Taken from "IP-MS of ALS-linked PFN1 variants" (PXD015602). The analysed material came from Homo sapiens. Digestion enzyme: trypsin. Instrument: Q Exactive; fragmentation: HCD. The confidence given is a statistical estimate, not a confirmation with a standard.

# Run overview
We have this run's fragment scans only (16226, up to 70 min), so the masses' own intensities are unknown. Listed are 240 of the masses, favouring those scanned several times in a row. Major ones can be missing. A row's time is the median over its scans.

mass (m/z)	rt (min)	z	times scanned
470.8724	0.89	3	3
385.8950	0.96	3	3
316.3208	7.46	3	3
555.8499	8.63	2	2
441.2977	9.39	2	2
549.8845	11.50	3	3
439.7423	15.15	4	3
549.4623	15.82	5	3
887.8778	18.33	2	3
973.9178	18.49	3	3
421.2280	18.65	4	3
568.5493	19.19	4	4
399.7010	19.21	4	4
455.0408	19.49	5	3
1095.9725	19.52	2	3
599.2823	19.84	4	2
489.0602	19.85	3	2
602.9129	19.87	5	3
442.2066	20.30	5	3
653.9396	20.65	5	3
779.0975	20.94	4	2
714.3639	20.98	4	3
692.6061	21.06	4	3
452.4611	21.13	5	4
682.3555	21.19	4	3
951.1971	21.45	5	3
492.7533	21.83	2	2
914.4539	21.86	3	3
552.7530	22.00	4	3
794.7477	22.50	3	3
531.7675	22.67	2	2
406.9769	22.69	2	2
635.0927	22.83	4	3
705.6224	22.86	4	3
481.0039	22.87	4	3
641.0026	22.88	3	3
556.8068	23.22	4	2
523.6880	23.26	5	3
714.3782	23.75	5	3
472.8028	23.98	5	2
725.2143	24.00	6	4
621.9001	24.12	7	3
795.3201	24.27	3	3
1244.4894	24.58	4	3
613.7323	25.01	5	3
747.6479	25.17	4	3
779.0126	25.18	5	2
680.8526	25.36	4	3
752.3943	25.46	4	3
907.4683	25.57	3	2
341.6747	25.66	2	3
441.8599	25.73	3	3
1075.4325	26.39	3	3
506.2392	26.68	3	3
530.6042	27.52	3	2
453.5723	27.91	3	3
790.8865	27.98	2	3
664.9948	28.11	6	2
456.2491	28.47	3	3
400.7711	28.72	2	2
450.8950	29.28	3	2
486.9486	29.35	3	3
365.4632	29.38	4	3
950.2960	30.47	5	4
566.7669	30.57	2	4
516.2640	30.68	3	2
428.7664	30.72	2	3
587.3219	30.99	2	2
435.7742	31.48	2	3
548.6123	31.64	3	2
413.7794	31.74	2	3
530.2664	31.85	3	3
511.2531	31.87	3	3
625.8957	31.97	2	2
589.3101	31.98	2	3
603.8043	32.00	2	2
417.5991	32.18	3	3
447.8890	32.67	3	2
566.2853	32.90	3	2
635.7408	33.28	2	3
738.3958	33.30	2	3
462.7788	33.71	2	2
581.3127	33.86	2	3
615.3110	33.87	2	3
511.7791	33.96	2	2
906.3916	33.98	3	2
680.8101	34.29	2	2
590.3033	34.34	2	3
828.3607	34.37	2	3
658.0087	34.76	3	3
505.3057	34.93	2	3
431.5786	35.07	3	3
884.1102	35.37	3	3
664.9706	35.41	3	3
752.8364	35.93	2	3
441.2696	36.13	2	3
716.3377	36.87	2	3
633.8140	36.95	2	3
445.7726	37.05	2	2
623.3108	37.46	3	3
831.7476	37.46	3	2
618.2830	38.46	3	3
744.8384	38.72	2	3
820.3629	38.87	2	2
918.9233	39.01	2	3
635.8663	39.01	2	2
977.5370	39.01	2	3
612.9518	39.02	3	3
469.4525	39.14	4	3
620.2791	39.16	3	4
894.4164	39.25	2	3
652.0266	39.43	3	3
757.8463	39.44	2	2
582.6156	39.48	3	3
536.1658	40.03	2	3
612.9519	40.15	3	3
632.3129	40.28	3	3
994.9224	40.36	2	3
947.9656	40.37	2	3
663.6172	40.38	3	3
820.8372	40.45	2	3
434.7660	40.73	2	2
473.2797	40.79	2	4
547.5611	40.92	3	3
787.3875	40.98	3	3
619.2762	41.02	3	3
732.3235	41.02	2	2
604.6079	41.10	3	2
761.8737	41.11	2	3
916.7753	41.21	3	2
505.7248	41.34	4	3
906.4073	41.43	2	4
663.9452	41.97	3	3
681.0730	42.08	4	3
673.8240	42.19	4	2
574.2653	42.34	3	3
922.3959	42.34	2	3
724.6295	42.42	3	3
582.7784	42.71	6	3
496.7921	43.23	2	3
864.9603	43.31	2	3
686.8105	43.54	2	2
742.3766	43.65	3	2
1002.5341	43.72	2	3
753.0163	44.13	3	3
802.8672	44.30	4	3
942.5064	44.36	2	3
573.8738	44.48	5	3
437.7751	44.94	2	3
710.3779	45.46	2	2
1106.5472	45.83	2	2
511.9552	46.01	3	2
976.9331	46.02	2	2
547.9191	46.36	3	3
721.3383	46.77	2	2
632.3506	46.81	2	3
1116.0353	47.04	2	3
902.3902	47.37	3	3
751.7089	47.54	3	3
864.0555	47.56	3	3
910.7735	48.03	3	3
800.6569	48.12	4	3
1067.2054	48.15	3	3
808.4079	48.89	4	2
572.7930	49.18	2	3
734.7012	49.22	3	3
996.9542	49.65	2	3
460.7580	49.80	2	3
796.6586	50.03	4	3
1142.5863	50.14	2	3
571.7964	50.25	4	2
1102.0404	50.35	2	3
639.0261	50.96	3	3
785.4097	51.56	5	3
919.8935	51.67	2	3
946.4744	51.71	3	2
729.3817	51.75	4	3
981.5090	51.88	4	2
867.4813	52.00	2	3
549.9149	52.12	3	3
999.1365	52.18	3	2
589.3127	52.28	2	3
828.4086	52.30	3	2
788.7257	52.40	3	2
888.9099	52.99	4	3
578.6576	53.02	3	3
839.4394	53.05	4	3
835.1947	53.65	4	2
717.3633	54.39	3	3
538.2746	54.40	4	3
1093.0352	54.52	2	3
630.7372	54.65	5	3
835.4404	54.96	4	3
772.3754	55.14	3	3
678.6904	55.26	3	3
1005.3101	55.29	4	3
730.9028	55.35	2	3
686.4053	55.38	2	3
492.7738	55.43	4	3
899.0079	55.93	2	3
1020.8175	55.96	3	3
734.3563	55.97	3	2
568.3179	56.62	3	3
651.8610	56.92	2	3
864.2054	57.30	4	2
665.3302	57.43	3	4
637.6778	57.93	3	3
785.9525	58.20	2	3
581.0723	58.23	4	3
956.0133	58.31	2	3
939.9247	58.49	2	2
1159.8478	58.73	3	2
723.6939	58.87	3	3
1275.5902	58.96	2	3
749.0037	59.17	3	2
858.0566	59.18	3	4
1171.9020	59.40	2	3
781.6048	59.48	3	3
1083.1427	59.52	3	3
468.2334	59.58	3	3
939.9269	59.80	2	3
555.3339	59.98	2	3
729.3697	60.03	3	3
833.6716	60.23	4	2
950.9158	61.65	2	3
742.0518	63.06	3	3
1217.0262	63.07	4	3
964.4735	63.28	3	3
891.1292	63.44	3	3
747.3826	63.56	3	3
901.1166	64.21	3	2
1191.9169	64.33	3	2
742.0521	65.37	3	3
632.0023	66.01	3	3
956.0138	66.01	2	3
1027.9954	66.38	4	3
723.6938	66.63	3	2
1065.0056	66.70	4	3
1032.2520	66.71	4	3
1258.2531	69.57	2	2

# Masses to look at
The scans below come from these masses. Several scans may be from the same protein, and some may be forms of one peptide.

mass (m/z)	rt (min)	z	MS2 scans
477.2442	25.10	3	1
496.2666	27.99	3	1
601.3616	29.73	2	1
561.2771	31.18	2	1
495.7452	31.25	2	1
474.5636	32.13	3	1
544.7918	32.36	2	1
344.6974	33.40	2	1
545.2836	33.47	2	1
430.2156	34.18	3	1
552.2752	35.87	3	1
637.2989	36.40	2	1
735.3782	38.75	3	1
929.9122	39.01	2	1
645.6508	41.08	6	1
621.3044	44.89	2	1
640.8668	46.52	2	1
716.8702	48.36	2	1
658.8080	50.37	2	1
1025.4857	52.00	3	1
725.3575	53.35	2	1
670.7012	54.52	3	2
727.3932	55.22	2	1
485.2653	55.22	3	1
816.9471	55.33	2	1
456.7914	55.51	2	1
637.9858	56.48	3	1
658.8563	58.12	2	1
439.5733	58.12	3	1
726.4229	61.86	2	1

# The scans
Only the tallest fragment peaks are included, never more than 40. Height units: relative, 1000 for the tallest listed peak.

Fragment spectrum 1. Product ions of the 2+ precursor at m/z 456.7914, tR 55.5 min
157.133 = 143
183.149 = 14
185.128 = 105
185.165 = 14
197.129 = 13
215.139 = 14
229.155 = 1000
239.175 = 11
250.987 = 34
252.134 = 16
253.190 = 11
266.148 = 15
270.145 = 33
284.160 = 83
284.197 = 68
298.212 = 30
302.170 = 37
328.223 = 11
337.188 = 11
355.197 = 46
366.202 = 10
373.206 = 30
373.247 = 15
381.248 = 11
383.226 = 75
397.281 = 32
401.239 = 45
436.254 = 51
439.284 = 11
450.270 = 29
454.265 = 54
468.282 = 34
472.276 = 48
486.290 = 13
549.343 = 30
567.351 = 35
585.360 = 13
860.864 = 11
Peak identities:
  229.155 y2 +PL
  328.223 y3 +V
  185.128 b2 +AL
  284.197 b3 +V
  472.276 b5 +ST
  585.360 b6 +L
  454.265 b5-H2O
  567.351 b6-H2O
  157.133 a2
  197.129 int(VP)
  215.139 int(TL)
  284.160 int(STL-H2O)
  302.170 int(STL)
  401.239 int(LVST)
What it could be:
  ALVSTLVPL	99%
Protein: Polymeric immunoglobulin receptor (PIGR, P01833)

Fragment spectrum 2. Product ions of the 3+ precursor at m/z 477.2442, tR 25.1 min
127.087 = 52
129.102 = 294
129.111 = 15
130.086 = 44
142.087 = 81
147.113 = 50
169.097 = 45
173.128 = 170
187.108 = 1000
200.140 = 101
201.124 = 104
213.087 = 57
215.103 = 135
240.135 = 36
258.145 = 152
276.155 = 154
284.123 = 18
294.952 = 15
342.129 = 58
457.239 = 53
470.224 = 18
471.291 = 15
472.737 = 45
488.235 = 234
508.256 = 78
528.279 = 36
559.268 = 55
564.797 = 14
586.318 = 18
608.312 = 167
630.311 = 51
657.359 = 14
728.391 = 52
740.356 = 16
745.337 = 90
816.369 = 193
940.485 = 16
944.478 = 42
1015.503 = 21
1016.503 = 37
Peak identities:
  147.113 y1 +K
  276.155 y2 +E
  488.235 y4 +PD
  559.268 y5 +A
  630.311 y6 +A
  745.337 y7 +D
  816.369 y8 +A
  472.737 y9++ +K
  1015.503 y10 +A
  508.256 y10++
  564.797 y11++ +L
  608.312 y12++ +S
  215.103 b2 +DV
  129.102 y1-H2O
  130.086 y1-NH3
  258.145 y2-H2O
  470.224 y4-H2O
  284.123 b3-H2O
  187.108 a2
  169.097 int(AP)
  173.128 int(SL-CO)
  200.140 int(AK)
  201.124 int(SL)
  213.087 int(PD)
  240.135 int(AAP)
  342.129 int(PDE)
What it could be:
  DVSLAKADAAPDEK	99%
Protein: Polymeric immunoglobulin receptor (PIGR, P01833)

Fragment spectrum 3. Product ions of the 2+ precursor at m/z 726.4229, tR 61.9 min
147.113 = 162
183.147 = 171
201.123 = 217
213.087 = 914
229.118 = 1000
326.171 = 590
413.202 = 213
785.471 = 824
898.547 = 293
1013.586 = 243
Peak identities:
  147.113 y1 +K
  785.471 y7
  898.547 y8 +L
  1013.586 y9 +D
  229.118 b2 +LD
  201.123 a2
  213.087 int(PD)
  326.171 int(DLP)
  413.202 int(PLSD)
What it could be:
  LDLPDLPLSDILK	90%
Protein: Cytospin-B (SPECC1, Q5M775)

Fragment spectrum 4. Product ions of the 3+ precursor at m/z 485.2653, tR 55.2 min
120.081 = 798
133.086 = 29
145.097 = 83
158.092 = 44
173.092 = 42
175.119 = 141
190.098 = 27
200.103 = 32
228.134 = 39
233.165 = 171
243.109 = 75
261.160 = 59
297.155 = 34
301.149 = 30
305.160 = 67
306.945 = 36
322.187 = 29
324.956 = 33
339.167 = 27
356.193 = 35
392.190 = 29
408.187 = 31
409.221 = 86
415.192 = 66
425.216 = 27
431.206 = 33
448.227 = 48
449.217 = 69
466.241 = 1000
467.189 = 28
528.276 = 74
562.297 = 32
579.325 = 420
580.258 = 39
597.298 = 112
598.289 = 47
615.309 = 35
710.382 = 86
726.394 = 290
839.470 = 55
Peak identities:
  175.119 y1 +R
  322.187 y2 +F
  409.221 y3 +S
  466.241 y4 +G
  579.325 y5 +L
  726.394 y6 +F
  839.470 y7 +I
  173.092 b2 +TA
  301.149 b3 +Q
  415.192 b4 +N
  528.276 b5 +L
  615.309 b6 +S
  158.092 y1-NH3
  305.160 y2-NH3
  392.190 y3-NH3
  448.227 y4-H2O
  449.217 y4-NH3
  562.297 y5-NH3
  597.298 b6-H2O
  598.289 b6-NH3
  710.382 b7-H2O
  145.097 a2
  200.103 int(AQ)
  228.134 int(NL)
  233.165 int(IF-CO)
  243.109 int(QN)
  261.160 int(IF)
  356.193 int(QNL)
  120.081 immonium F
What it could be:
  TAQNLSIFLGSFR	99%
Protein: Protein diaphanous homolog 1 (DIAPH1, O60610)

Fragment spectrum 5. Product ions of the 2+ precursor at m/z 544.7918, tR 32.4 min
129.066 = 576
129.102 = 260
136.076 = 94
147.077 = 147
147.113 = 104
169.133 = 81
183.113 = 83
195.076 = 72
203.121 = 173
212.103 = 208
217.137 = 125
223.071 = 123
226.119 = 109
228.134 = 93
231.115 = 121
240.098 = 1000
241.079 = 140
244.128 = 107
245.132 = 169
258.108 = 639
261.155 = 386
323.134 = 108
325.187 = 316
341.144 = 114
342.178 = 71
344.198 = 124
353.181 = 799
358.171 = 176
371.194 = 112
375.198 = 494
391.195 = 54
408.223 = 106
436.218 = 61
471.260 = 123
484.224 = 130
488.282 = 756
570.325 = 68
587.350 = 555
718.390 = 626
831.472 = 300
Peak identities:
  147.113 y1 +K
  261.155 y2 +N
  375.198 y3 +N
  488.282 y4 +L
  587.350 y5 +V
  718.390 y6 +M
  831.472 y7 +I
  258.108 b2 +EQ
  371.194 b3 +I
  129.102 y1-H2O
  244.128 y2-NH3
  358.171 y3-NH3
  471.260 y4-NH3
  570.325 y5-NH3
  240.098 b2-H2O
  241.079 b2-NH3
  353.181 b3-H2O
  484.224 b4-H2O
  203.121 int(MV-CO)
  217.137 int(IM-CO)
  228.134 int(LN)
  231.115 int(MV)
  245.132 int(IM)
  342.178 int(LNN)
  344.198 int(IMV)
What it could be:
  EQIMVLNNK	99%
Protein: Keratin, type II cytoskeletal 1b (KRT77, Q7Z794) (or a close relative)

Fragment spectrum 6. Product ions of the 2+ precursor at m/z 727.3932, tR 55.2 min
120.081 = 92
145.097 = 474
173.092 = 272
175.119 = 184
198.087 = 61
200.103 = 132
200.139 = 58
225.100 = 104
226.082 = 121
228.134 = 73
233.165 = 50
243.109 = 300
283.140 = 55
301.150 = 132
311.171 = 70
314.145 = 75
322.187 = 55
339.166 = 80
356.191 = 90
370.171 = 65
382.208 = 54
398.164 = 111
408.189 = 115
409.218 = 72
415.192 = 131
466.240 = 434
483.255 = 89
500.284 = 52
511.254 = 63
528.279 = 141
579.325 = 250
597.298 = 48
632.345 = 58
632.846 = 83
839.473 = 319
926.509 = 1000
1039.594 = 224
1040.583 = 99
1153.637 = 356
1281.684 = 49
The same neutral mass as scan 4, at another charge and at about the same time. Recurring here: scan 4's b4, b5, y1, y2, y3, y4, y5 and y7.
Peak identities:
  175.119 y1 +R
  322.187 y2 +F
  409.218 y3 +S
  466.240 y4 +G
  579.325 y5 +L
  839.473 y7 +IF
  926.509 y8 +S
  1039.594 y9 +L
  1153.637 y10 +N
  1281.684 y11 +Q
  173.092 b2 +TA
  301.150 b3 +Q
  415.192 b4 +N
  528.279 b5 +L
  632.345 y11-H2O++
  283.140 b3-H2O
  398.164 b4-NH3
  511.254 b5-NH3
  597.298 b6-H2O
  145.097 a2
  500.284 a5
  200.103 int(AQ)
  200.139 int(NL-CO)
  228.134 int(NL)
  243.109 int(QN)
  314.145 int(AQN)
  356.191 int(QNL)
  120.081 immonium F
  632.846 y11-H2O++ isotope
What it could be:
  TAQNLSIFLGSFR	99%
Protein: Protein diaphanous homolog 1 (DIAPH1, O60610)

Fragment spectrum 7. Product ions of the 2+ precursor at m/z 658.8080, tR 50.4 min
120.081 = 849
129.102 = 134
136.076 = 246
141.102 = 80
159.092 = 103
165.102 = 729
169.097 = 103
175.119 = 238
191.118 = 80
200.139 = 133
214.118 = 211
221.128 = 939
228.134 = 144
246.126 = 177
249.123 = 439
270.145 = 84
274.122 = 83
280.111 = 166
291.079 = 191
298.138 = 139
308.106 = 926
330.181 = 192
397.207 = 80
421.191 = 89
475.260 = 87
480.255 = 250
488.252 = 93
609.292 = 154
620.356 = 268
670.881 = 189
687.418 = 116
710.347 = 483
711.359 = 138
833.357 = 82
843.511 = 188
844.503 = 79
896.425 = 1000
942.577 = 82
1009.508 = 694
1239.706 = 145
Peak identities:
  175.119 y1 +R
  480.255 y4 +SAF
  710.347 y6 +TE
  896.425 y7 +W
  1009.508 y8 +I
  308.106 b2 +FC[+57.0215]
  421.191 b3 +I
  280.111 a2
  246.126 int(C[+57.0215]I-CO)
  274.122 int(C[+57.0215]I)
  120.081 immonium F
  159.092 immonium W
What it could be:
  FC[+57.0215]IWTESAFR	99%
Protein: Large ribosomal subunit protein uL4 (RPL4, P36578)

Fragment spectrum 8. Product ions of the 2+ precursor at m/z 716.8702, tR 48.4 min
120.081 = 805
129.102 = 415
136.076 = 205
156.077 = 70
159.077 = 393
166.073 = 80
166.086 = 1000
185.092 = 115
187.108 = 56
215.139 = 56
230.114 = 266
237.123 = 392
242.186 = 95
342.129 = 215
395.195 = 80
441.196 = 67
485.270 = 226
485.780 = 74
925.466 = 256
Peak identities:
  166.086 y1 +F
  237.123 y2 +A
  395.195 y4 +TG
  242.186 b2 +LK
  485.270 b5 +GAD
  925.466 b9
  159.077 int(TG)
  215.139 int(IT)
  230.114 int(TGA)
  342.129 int(DPE)
  441.196 int(PEDV)
  120.081 immonium F
What it could be:
  LKGADPEDVITGAF	90%
Protein: Myosin regulatory light chain 11 (MYL11, Q96A32)

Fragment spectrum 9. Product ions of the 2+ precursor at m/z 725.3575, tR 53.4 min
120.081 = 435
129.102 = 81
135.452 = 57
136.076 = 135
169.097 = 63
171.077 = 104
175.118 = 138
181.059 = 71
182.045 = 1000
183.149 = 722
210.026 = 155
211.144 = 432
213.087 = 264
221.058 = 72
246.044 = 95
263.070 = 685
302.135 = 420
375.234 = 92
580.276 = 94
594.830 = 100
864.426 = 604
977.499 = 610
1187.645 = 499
Peak identities:
  175.118 y1 +R
  375.234 y3 +SL
  864.426 y7
  977.499 y8 +L
  1187.645 y10 +PL
  263.070 b2 +DM[+15.9949]
What it could be:
  DM[+15.9949]PLLSC[+57.0215]LESLR	90%
Protein: Protein diaphanous homolog 1 (DIAPH1, O60610)

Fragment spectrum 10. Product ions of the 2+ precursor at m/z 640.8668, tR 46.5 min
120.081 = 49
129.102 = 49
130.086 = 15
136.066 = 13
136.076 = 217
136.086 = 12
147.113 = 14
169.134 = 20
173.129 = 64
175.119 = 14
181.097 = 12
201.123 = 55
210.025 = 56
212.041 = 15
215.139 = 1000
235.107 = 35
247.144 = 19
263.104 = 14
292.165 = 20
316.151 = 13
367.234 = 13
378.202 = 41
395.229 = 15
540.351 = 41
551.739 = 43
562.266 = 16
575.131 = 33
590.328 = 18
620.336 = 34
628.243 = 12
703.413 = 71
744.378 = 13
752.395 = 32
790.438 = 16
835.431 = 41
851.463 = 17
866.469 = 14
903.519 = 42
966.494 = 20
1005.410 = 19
Peak identities:
  215.139 y2 +PV
  378.202 y3 +Y
  201.123 b2 +SL
  620.336 b5 +YKQ
  790.438 b7 +IG
  903.519 b8 +L
  173.129 a2
  292.165 int(YK)
  136.076 immonium Y
What it could be:
  SLYKQIGLYPV	98%
Protein: Polymeric immunoglobulin receptor (PIGR, P01833)

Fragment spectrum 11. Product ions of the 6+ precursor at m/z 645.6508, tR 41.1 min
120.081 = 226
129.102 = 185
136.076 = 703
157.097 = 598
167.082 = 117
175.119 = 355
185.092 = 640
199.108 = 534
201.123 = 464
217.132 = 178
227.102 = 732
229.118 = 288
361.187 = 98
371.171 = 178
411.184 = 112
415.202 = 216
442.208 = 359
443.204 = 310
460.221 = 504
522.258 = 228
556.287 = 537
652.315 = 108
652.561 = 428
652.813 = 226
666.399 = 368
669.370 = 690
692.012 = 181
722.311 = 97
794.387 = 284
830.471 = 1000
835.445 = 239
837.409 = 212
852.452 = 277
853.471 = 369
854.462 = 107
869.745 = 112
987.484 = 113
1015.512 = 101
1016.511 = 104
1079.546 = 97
Peak identities:
  175.119 y1 +R
  666.399 y5
  852.452 y7 +AD
  1015.512 y8 +Y
  522.258 y14+++
  987.484 y18++
  443.204 b4
  556.287 b5 +L
  669.370 b6 +L
  853.471 b8 +PS
  1079.546 b10 +PE
  835.445 b8-H2O
  411.184 int(PSPE)
  120.081 immonium F
  136.076 immonium Y
  1016.511 y8 isotope
What it could be:
  SFAHLLPSPEPSPEGSYVGQHSQGLGGHYADSYLKR	90%
Protein: Isoform 2 of Ribonucleoprotein PTB-binding 1 (RAVER1, Q8IY67-2)

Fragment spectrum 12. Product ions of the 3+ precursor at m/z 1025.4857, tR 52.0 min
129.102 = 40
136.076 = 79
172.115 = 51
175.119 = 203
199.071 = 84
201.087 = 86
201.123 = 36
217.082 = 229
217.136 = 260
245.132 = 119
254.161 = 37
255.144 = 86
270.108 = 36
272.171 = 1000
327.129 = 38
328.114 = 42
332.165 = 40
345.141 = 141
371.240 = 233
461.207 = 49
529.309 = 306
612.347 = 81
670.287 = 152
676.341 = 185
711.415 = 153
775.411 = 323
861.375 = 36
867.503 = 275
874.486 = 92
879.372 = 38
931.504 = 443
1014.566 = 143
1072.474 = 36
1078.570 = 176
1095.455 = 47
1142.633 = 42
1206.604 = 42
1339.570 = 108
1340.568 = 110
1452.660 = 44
Peak identities:
  175.119 y1 +R
  272.171 y2 +P
  371.240 y3 +V
  529.309 y5 +GT
  676.341 y6 +M[+15.9949]
  775.411 y7 +V
  874.486 y8 +V
  931.504 y9 +G
  1078.570 y10 +F
  245.132 b2 +ML
  332.165 b3 +S
  461.207 b4 +E
  1339.570 b11
  670.287 b11++
  1452.660 b12 +L
  1072.474 b18++
  254.161 y2-H2O
  255.144 y2-NH3
  612.347 y6-CH4SO
  711.415 y7-CH4SO
  867.503 y9-CH4SO
  1142.633 y11-CH4SO
  861.375 b15-H2O++
  217.136 a2
  199.071 int(SE-H2O)
  201.087 int(AE)
  201.123 int(LS)
  217.082 int(SE)
  327.129 int(SEQ-H2O)
  345.141 int(SEQ)
  136.076 immonium Y
  1340.568 b11 isotope
What it could be:
  MLSELKDEYDDLAESEQFGVVM[+15.9949]GTVPR	99%
Protein: Protein diaphanous homolog 1 (DIAPH1, O60610)

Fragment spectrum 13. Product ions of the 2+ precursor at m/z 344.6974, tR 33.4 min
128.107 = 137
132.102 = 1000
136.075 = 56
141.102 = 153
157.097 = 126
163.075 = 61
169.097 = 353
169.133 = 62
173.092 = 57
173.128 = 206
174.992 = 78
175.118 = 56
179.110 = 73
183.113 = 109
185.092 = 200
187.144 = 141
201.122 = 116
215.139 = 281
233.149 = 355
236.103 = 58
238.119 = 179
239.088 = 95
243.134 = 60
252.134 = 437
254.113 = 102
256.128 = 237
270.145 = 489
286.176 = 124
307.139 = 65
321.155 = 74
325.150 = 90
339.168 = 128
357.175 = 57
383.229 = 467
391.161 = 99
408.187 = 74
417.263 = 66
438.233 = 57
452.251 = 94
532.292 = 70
Peak identities:
  132.102 y1 +L
  233.149 y2 +T
  201.122 b2 +LS
  215.139 y2-H2O
  286.176 y3-H2O
  383.229 y4-H2O
  183.113 b2-H2O
  270.145 b3-H2O
  438.233 b5-H2O
  173.128 a2
  141.102 int(PA-CO)
  157.097 int(SP-CO)
  169.097 int(PA)
  173.092 int(AT)
  185.092 int(SP)
  238.119 int(SPA-H2O)
  256.128 int(SPA)
  357.175 int(SPAT)
What it could be:
  LSSPATL	85%
Protein: Trypsin (P00761, Sus scrofa), a common contaminant

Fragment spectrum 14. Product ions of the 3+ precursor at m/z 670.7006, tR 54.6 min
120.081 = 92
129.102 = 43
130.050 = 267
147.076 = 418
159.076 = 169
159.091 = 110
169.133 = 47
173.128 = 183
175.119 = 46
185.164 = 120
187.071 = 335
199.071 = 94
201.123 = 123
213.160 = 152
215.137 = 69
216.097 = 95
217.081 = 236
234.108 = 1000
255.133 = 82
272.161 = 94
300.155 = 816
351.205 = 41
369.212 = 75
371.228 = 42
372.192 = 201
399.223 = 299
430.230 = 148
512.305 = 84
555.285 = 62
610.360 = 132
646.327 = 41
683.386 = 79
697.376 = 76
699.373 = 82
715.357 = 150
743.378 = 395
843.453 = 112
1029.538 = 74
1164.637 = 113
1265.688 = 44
Peak identities:
  147.076 y1 +Q
  234.108 y2 +S
  430.230 y4 +PV
  843.453 y8
  1029.538 y9 +W
  699.373 y13++
  187.071 b2 +DA
  300.155 b3 +L
  399.223 b4 +V
  512.305 b5 +L
  130.050 y1-NH3
  216.097 y2-H2O
  217.081 y2-NH3
  159.076 a2
  272.161 a3
  371.228 a4
  173.128 int(SL-CO)
  185.164 int(LV-CO)
  201.123 int(SL)
  213.160 int(LV)
  215.137 int(LT)
  369.212 int(PASL)
  159.091 immonium W
What it could be:
  DALVLTPASLWK[+14.0157]PSSPVSQ	35%
Protein: BPI fold-containing family B member 1 (BPIFB1, Q8TDL5), if the peptide is right

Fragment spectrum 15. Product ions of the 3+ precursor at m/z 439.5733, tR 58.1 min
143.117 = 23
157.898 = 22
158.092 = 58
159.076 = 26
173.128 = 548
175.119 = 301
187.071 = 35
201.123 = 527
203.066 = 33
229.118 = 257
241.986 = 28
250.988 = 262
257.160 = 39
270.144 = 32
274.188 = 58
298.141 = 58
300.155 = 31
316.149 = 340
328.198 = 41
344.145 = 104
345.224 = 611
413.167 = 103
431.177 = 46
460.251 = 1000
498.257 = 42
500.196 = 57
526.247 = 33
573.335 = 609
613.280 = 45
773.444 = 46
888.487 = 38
Peak identities:
  175.119 y1 +R
  274.188 y2 +V
  345.224 y3 +A
  460.251 y4 +D
  573.335 y5 +I
  773.444 y7 +SI
  201.123 b2 +SL
  316.149 b3 +D
  158.092 y1-NH3
  257.160 y2-NH3
  328.198 y3-NH3
  298.141 b3-H2O
  526.247 b5-H2O
  613.280 b6-H2O
  173.128 a2
  159.076 int(DA-CO)
  187.071 int(DA)
  203.066 int(DS)
  229.118 int(LD)
  300.155 int(IDA)
  344.145 int(DLD)
  431.177 int(DLDS)
What it could be:
  SLDLDSIIDAVR	99%
Protein: Keratin, type II cytoskeletal 1b (KRT77, Q7Z794) (or a close relative)

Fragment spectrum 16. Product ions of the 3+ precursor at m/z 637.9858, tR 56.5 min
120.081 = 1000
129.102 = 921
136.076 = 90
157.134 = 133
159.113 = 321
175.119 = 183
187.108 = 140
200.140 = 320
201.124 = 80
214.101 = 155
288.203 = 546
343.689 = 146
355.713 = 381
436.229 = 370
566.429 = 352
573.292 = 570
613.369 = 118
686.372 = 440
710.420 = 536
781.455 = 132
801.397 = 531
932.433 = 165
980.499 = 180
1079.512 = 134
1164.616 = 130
Peak identities:
  175.119 y1 +R
  436.229 y3 +NF
  573.292 y4 +H
  801.397 y6 +DL
  932.433 y7 +M
  1079.512 y8 +F
  686.372 b6
  343.689 b6++
  980.499 b8 +FF
  159.113 int(SV-CO)
  187.108 int(SV)
  201.124 int(LS)
  120.081 immonium F
What it could be:
  KLSVEEFFMDLHNFR	99%
Protein: Protein diaphanous homolog 1 (DIAPH1, O60610)

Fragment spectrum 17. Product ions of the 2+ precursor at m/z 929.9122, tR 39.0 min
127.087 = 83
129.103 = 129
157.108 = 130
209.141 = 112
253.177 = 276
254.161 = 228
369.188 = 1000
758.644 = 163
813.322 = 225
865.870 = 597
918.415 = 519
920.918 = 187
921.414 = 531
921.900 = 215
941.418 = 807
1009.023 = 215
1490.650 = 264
Peak identities:
  813.322 y6
  941.418 y7 +K
  918.415 b8
  129.103 y1-H2O
  920.918 p-H2O++
  921.414 p-NH3++
What it could be:
  VQHHM[+15.9949]APTKDEFDC[+57.0215]K	60%
Protein: Coagulation factor VIII (F8, P00451), if the peptide is right

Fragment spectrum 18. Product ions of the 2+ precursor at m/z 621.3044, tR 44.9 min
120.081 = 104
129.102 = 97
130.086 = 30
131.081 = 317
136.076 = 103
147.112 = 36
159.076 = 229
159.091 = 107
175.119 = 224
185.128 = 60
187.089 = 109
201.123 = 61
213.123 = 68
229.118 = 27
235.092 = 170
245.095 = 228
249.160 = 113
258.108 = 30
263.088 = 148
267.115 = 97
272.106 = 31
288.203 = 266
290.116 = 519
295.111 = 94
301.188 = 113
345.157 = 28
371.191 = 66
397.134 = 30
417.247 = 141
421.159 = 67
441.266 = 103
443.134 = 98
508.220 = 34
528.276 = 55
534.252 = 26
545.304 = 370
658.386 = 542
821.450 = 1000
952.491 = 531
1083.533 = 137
Peak identities:
  175.119 y1 +R
  288.203 y2 +L
  417.247 y3 +E
  545.304 y4 +Q
  658.386 y5 +I
  821.450 y6 +Y
  952.491 y7 +M
  1083.533 y8 +M
  159.076 b2 +SA
  290.116 b3 +M
  421.159 b4 +M
  528.276 y4-NH3
  272.106 b3-H2O
  131.081 a2
  235.092 int(MM-CO)
  258.108 int(QE)
  263.088 int(MM)
  267.115 int(MY-CO)
  295.111 int(MY)
  371.191 int(IQE)
  534.252 int(YIQE)
  136.076 immonium Y
What it could be:
  SAMMYIQELR	99%
Protein: Protein diaphanous homolog 1 (DIAPH1, O60610)

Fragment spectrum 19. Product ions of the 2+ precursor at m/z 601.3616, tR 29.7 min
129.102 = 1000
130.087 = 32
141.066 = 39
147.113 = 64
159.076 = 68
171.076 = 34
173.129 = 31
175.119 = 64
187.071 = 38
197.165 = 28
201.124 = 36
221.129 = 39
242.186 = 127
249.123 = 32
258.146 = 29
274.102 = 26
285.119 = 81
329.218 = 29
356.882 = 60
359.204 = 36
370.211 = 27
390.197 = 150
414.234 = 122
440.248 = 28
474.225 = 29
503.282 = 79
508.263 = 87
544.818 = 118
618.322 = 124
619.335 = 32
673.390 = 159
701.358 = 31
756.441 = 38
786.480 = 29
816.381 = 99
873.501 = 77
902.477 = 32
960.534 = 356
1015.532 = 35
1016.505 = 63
Peak identities:
  147.113 y1 +K
  390.197 y3 +NE
  503.282 y4 +I
  673.390 y6 +GL
  786.480 y7 +I
  873.501 y8 +S
  960.534 y9 +S
  544.818 y10++ +K
  242.186 b2 +LK
  329.218 b3 +S
  129.102 y1-H2O
  130.087 y1-NH3
  258.146 y2-H2O
What it could be:
  LKSSIGLINEK	99%
Protein: BPI fold-containing family B member 1 (BPIFB1, Q8TDL5)

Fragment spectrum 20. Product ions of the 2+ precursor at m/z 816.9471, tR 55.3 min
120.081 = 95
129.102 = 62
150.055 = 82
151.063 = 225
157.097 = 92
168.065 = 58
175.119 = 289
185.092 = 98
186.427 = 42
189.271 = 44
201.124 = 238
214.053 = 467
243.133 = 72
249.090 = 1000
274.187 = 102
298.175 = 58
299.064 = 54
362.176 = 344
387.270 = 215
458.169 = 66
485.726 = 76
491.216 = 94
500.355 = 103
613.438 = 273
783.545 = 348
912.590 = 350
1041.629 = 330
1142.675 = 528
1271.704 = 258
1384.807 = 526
Peak identities:
  175.119 y1 +R
  274.187 y2 +V
  387.270 y3 +L
  500.355 y4 +L
  613.438 y5 +L
  783.545 y7 +GI
  912.590 y8 +E
  1041.629 y9 +E
  1142.675 y10 +T
  1384.807 y12 +LE
  249.090 b2 +TM[+15.9949]
  362.176 b3 +L
  491.216 b4 +E
  185.092 b2-CH4SO
  298.175 b3-CH4SO
  243.133 int(LE)
What it could be:
  TM[+15.9949]LETEEGILLLVR	99%
Protein: Protein diaphanous homolog 1 (DIAPH1, O60610)

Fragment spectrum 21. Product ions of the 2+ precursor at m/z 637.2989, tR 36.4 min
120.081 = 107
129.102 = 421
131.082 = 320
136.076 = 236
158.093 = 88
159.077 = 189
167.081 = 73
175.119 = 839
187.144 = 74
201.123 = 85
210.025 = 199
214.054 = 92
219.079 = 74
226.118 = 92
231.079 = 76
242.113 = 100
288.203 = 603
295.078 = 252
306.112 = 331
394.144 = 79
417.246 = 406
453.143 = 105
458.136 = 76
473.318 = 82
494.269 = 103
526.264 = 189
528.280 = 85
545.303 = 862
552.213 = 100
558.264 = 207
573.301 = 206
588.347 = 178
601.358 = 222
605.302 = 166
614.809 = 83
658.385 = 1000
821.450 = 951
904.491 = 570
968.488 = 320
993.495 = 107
Against scan 18, this peptide measures about 31.99 Da heavier. The peaks in common include scan 18's b2, y1, y2, y3, y4, y5 and y6. Shifted by that mass: that scan's b4 to 453.143.
Peak identities:
  175.119 y1 +R
  288.203 y2 +L
  417.246 y3 +E
  545.303 y4 +Q
  658.385 y5 +I
  821.450 y6 +Y
  968.488 y7 +M[+15.9949]
  558.264 y8++ +M[+15.9949]
  159.077 b2 +SA
  306.112 b3 +M[+15.9949]
  453.143 b4 +M[+15.9949]
  158.093 y1-NH3
  528.280 y4-NH3
  904.491 y7-CH4SO
  526.264 y8-CH4SO++
  242.113 b3-CH4SO
  552.213 b5-CH4SO
  131.082 a2
  605.302 p-CH4SO++
  219.079 int(AM[+15.9949])
  295.078 int(M[+15.9949]M[+15.9949])
  136.076 immonium Y
What it could be:
  SAM[+15.9949]M[+15.9949]YIQELR	99%
Protein: Protein diaphanous homolog 1 (DIAPH1, O60610)

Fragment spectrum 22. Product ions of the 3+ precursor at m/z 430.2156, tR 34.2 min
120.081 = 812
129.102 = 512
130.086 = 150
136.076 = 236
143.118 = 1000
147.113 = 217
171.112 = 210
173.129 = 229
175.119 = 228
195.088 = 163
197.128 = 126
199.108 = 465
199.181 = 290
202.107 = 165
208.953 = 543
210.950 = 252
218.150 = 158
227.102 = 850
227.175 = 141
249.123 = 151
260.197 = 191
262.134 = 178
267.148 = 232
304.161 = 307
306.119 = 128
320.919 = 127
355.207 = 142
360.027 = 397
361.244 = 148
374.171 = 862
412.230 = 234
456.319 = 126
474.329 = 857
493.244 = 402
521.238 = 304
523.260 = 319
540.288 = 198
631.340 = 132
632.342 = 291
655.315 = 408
Peak identities:
  147.113 y1 +K
  218.150 y2 +A
  355.207 y3 +H
  412.230 y4 +G
  540.288 y5 +Q
  655.315 y6 +D
  227.102 b2 +PE
  374.171 b3 +F
  521.238 b4 +F
  129.102 y1-H2O
  130.086 y1-NH3
  523.260 y5-NH3
  262.134 y5-NH3++
  199.108 a2
  493.244 a4
  195.088 int(GH)
  120.081 immonium F
What it could be:
  PEFFIDQGHAK	99%
Protein: BPI fold-containing family B member 1 (BPIFB1, Q8TDL5)

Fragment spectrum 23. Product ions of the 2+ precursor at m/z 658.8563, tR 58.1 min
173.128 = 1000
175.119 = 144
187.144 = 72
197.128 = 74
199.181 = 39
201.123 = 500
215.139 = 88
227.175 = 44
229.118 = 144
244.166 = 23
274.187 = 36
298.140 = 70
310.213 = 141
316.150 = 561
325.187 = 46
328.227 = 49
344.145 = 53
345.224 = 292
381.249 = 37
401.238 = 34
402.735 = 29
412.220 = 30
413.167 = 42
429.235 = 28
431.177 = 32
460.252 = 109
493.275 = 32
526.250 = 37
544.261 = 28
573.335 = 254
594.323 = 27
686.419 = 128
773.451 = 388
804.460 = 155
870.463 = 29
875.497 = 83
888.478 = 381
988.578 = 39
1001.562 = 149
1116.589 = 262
The same neutral mass as scan 15, in a different charge state and at about the same time. Shared peaks include that scan's b2, b3, y1, y2, y3, y4, y5 and y7.
Peak identities:
  175.119 y1 +R
  274.187 y2 +V
  345.224 y3 +A
  460.252 y4 +D
  573.335 y5 +I
  686.419 y6 +I
  773.451 y7 +S
  888.478 y8 +D
  1001.562 y9 +L
  1116.589 y10 +D
  201.123 b2 +SL
  316.150 b3 +D
  429.235 b4 +L
  544.261 b5 +D
  870.463 y8-H2O
  298.140 b3-H2O
  526.250 b5-H2O
  173.128 a2
  401.238 a4
  199.181 int(II-CO)
  227.175 int(II)
  229.118 int(LD)
  344.145 int(DLD)
  431.177 int(DLDS)
What it could be:
  SLDLDSIIDAVR	99%
Protein: Keratin, type II cytoskeletal 1b (KRT77, Q7Z794) (or a close relative)
Apparently also in the isolation window: LTLLAPLNSVFK, charge 2, m/z 658.40; its peaks: b2 215.139, y5 594.323, y7 804.460, y8 875.497, y9 988.578

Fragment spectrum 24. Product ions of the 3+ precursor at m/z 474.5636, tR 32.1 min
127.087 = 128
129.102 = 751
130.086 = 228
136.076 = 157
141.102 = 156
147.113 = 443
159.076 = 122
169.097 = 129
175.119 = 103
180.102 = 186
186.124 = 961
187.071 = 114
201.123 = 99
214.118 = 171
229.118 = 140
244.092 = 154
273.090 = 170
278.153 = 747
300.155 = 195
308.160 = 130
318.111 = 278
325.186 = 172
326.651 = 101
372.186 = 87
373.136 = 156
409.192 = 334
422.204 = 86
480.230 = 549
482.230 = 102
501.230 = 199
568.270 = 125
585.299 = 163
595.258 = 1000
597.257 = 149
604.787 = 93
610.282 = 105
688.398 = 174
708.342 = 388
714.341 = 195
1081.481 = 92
Peak identities:
  147.113 y1 +K
  278.153 y2 +M
  409.192 y3 +M
  480.230 y4 +A
  595.258 y5 +D
  708.342 y6 +L
  604.787 y10++
  214.118 b2 +NV
  585.299 b5 +KNE
  714.341 b6 +E
  129.102 y1-H2O
  130.086 y1-NH3
  325.186 b3-NH3
  568.270 b5-NH3
  186.124 a2
  159.076 int(DA-CO)
  187.071 int(DA)
  201.123 int(LD-CO)
  229.118 int(LD)
  244.092 int(NE)
  300.155 int(LDA)
  318.111 int(DAM)
  372.186 int(KNE)
  373.136 int(NEE)
  501.230 int(KNEE)
What it could be:
  NVKNEELDAMMK	99%
Protein: Myosin regulatory light chain 11 (MYL11, Q96A32)

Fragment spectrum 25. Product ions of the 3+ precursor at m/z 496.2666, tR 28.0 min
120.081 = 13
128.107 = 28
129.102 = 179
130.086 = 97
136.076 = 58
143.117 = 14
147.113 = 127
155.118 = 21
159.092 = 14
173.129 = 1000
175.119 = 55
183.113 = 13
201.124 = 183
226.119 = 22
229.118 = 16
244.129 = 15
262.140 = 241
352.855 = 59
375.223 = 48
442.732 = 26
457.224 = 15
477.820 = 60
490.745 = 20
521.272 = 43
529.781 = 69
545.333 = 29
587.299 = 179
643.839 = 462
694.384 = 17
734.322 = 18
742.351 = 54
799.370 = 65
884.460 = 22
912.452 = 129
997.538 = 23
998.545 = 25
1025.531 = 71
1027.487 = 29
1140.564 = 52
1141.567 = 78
Peak identities:
  147.113 y1 +K
  262.140 y2 +D
  375.223 y3 +I
  545.333 y5 +GI
  529.781 y9++
  587.299 y10++ +D
  643.839 y11++ +I
  201.124 b2 +TV
  129.102 y1-H2O
  130.086 y1-NH3
  244.129 y2-H2O
  521.272 y9-NH3++
  183.113 b2-H2O
  173.129 a2
  229.118 int(ID)
What it could be:
  TVIDQNRDGIIDK	99%
Protein: Myosin regulatory light chain 11 (MYL11, Q96A32)

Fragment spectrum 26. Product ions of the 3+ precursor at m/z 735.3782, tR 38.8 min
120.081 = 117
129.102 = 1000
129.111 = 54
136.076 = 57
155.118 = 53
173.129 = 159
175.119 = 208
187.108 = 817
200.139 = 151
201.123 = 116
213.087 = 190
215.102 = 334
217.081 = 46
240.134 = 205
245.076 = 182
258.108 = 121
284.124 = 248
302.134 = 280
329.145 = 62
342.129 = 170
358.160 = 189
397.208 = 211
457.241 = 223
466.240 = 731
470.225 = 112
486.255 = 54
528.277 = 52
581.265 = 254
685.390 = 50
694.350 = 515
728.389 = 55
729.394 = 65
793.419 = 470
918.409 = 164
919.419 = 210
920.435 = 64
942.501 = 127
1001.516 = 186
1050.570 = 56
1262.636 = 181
Peak identities:
  175.119 y1 +R
  466.240 y4 +SGF
  581.265 y5 +D
  694.350 y6 +L
  793.419 y7 +V
  1262.636 y11
  215.102 b2 +DV
  302.134 b3 +S
  486.255 b5 +LA
  685.390 b7 +KA
  284.124 b3-H2O
  187.108 a2
  173.129 int(SL-CO)
  200.139 int(AK)
  201.123 int(SL)
  213.087 int(PD)
  217.081 int(DE-CO)
  240.134 int(AAP)
  245.076 int(DE)
  258.108 int(ADA)
  329.145 int(ADAA)
  342.129 int(PDE)
  470.225 int(PDEK)
  120.081 immonium F
What it could be:
  DVSLAKADAAPDEKVLDSGFR	99%
Protein: Polymeric immunoglobulin receptor (PIGR, P01833)

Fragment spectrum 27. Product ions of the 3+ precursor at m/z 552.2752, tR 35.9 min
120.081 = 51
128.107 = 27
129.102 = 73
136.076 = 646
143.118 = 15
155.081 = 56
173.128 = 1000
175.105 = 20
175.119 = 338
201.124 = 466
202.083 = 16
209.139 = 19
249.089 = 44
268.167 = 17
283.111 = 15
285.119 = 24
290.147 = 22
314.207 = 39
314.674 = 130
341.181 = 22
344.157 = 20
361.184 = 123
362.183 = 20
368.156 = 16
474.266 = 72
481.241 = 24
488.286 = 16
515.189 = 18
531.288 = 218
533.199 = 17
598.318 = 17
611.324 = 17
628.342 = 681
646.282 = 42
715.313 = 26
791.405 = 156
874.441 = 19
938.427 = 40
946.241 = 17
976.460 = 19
Peak identities: -
What it could be: not identified

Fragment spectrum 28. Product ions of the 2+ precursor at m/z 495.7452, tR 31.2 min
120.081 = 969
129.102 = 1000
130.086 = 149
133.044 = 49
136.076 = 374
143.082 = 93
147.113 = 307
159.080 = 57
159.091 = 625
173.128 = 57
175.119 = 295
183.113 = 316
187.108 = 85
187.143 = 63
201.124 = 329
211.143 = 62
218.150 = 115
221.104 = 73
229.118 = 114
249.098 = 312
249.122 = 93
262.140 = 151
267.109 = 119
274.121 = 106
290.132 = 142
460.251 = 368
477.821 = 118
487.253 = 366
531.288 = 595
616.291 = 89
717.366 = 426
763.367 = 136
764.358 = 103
Peak identities:
  175.119 y1 +R
  460.251 y4 +STP
  531.288 y5 +A
  717.366 y6 +W
  143.082 b2 +AA
  274.121 b3 +M
  159.091 immonium W
What it could be:
  AAMWASTPR	99%
Protein: Ribonucleoprotein PTB-binding 1 (RAVER1, Q8IY67)

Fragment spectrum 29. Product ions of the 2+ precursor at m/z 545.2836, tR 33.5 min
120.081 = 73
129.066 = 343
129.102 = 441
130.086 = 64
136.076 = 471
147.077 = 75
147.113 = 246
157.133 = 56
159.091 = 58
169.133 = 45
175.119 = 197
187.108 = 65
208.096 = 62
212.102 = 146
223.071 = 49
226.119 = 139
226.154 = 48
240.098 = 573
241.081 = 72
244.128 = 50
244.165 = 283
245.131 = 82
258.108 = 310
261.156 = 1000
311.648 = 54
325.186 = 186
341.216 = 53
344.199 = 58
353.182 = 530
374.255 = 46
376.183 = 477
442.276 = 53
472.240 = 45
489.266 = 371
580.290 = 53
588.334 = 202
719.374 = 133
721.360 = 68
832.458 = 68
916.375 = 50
Compared with scan 5, this peptide measures about 0.98 Da heavier. Shared peaks include that scan's b2, y1 and y2. Moved by the same mass: scan 5's y3 to 376.183, y4 to 489.266, y5 to 588.334, y6 to 719.374, y7 to 832.458.
Peak identities:
  147.113 y1 +K
  261.156 y2 +N
  376.183 y3 +N[+0.9840]
  489.266 y4 +L
  588.334 y5 +V
  719.374 y6 +M
  832.458 y7 +I
  258.108 b2 +EQ
  129.102 y1-H2O
  130.086 y1-NH3
  244.128 y2-NH3
  472.240 y4-NH3
  240.098 b2-H2O
  241.081 b2-NH3
  353.182 b3-H2O
  245.131 int(IM)
  344.199 int(IMV)
What it could be:
  EQIMVLN[+0.9840]NK	95%
Protein: Keratin, type II cytoskeletal 1b (KRT77, Q7Z794) (or a close relative)

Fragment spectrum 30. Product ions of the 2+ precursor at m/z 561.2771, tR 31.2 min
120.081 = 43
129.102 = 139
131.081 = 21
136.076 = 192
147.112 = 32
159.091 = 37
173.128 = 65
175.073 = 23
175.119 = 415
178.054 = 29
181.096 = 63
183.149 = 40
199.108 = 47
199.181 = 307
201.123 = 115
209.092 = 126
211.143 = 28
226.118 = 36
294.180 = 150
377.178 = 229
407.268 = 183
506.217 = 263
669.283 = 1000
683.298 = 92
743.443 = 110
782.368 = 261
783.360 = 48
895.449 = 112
Peak identities:
  175.119 y1 +R
  377.178 y3 +SD
  506.217 y4 +E
  669.283 y5 +Y
  782.368 y6 +I
  895.449 y7 +L
  209.092 b2-H2O
  199.108 a2
  183.149 int(PL-CO)
  211.143 int(PL)
  136.076 immonium Y
What it could be:
  EPLIYESDR	99%
Protein: Formin-like protein 1 (FMNL1, O95466)

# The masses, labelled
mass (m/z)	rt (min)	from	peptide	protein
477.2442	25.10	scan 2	DVSLAKADAAPDEK	PIGR
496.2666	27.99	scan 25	TVIDQNRDGIIDK	MYL11
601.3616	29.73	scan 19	LKSSIGLINEK	BPIFB1
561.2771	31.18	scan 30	EPLIYESDR	FMNL1
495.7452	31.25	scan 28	AAMWASTPR	RAVER1
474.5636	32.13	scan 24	NVKNEELDAMMK	MYL11
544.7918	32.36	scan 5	EQIMVLNNK	KRT77 (or a close relative)
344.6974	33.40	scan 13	LSSPATL	Trypsin (P00761) of Sus scrofa, a contaminant
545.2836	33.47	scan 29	EQIMVLN[+0.9840]NK	KRT77 (or a close relative)
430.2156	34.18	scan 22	PEFFIDQGHAK	BPIFB1
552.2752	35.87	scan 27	unlabelled	-
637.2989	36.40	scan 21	SAM[+15.9949]M[+15.9949]YIQELR	DIAPH1
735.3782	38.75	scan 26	DVSLAKADAAPDEKVLDSGFR	PIGR
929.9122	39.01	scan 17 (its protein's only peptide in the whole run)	VQHHM[+15.9949]APTKDEFDC[+57.0215]K (uncertain)	F8, if the peptide is right (rests on one peptide)
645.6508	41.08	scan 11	SFAHLLPSPEPSPEGSYVGQHSQGLGGHYADSYLKR	RAVER1
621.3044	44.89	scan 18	SAMMYIQELR	DIAPH1
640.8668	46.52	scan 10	SLYKQIGLYPV	PIGR
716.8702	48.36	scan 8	LKGADPEDVITGAF	MYL11
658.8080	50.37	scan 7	FC[+57.0215]IWTESAFR	RPL4
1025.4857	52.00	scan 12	MLSELKDEYDDLAESEQFGVVM[+15.9949]GTVPR	DIAPH1
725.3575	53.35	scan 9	DM[+15.9949]PLLSC[+57.0215]LESLR	DIAPH1
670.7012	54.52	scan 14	DALVLTPASLWK[+14.0157]PSSPVSQ (only a guess)	BPIFB1, if the peptide is right
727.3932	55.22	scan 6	TAQNLSIFLGSFR	DIAPH1
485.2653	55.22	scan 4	TAQNLSIFLGSFR	DIAPH1
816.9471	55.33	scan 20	TM[+15.9949]LETEEGILLLVR	DIAPH1
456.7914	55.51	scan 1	ALVSTLVPL	PIGR
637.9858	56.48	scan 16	KLSVEEFFMDLHNFR	DIAPH1
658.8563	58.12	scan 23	SLDLDSIIDAVR	KRT77 (or a close relative)
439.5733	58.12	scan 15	SLDLDSIIDAVR	KRT77 (or a close relative)
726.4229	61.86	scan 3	LDLPDLPLSDILK	SPECC1

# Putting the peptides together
- Scans 1, 2, 10 and 26: 4 peptides of Polymeric immunoglobulin receptor (PIGR, P01833). These scans cover residues 164-174, 572-592 and 639-647 of its 764 residues.
- Scans 4, 6, 9, 12, 16, 18, 20 and 21: 6 peptides of Protein diaphanous homolog 1 (DIAPH1, O60610). These scans cover residues 144-153, 158-169, 233-246, 856-868, 906-932 and 1128-1142 of its 1272 residues.
- Scans 5, 15, 23 and 29: 2 peptides of Keratin, type II cytoskeletal 1b (KRT77, Q7Z794). These scans cover residues 166-174 and 328-339 of its 578 residues.
- Scans 8, 24 and 25: 3 peptides of Myosin regulatory light chain 11 (MYL11, Q96A32). These scans cover residues 35-47, 61-72 and 91-104 of its 169 residues.
- Scans 19 and 22: 2 peptides of BPI fold-containing family B member 1 (BPIFB1, Q8TDL5). These scans cover residues 317-327 and 346-356 of its 484 residues. Scan 14 may belong here too.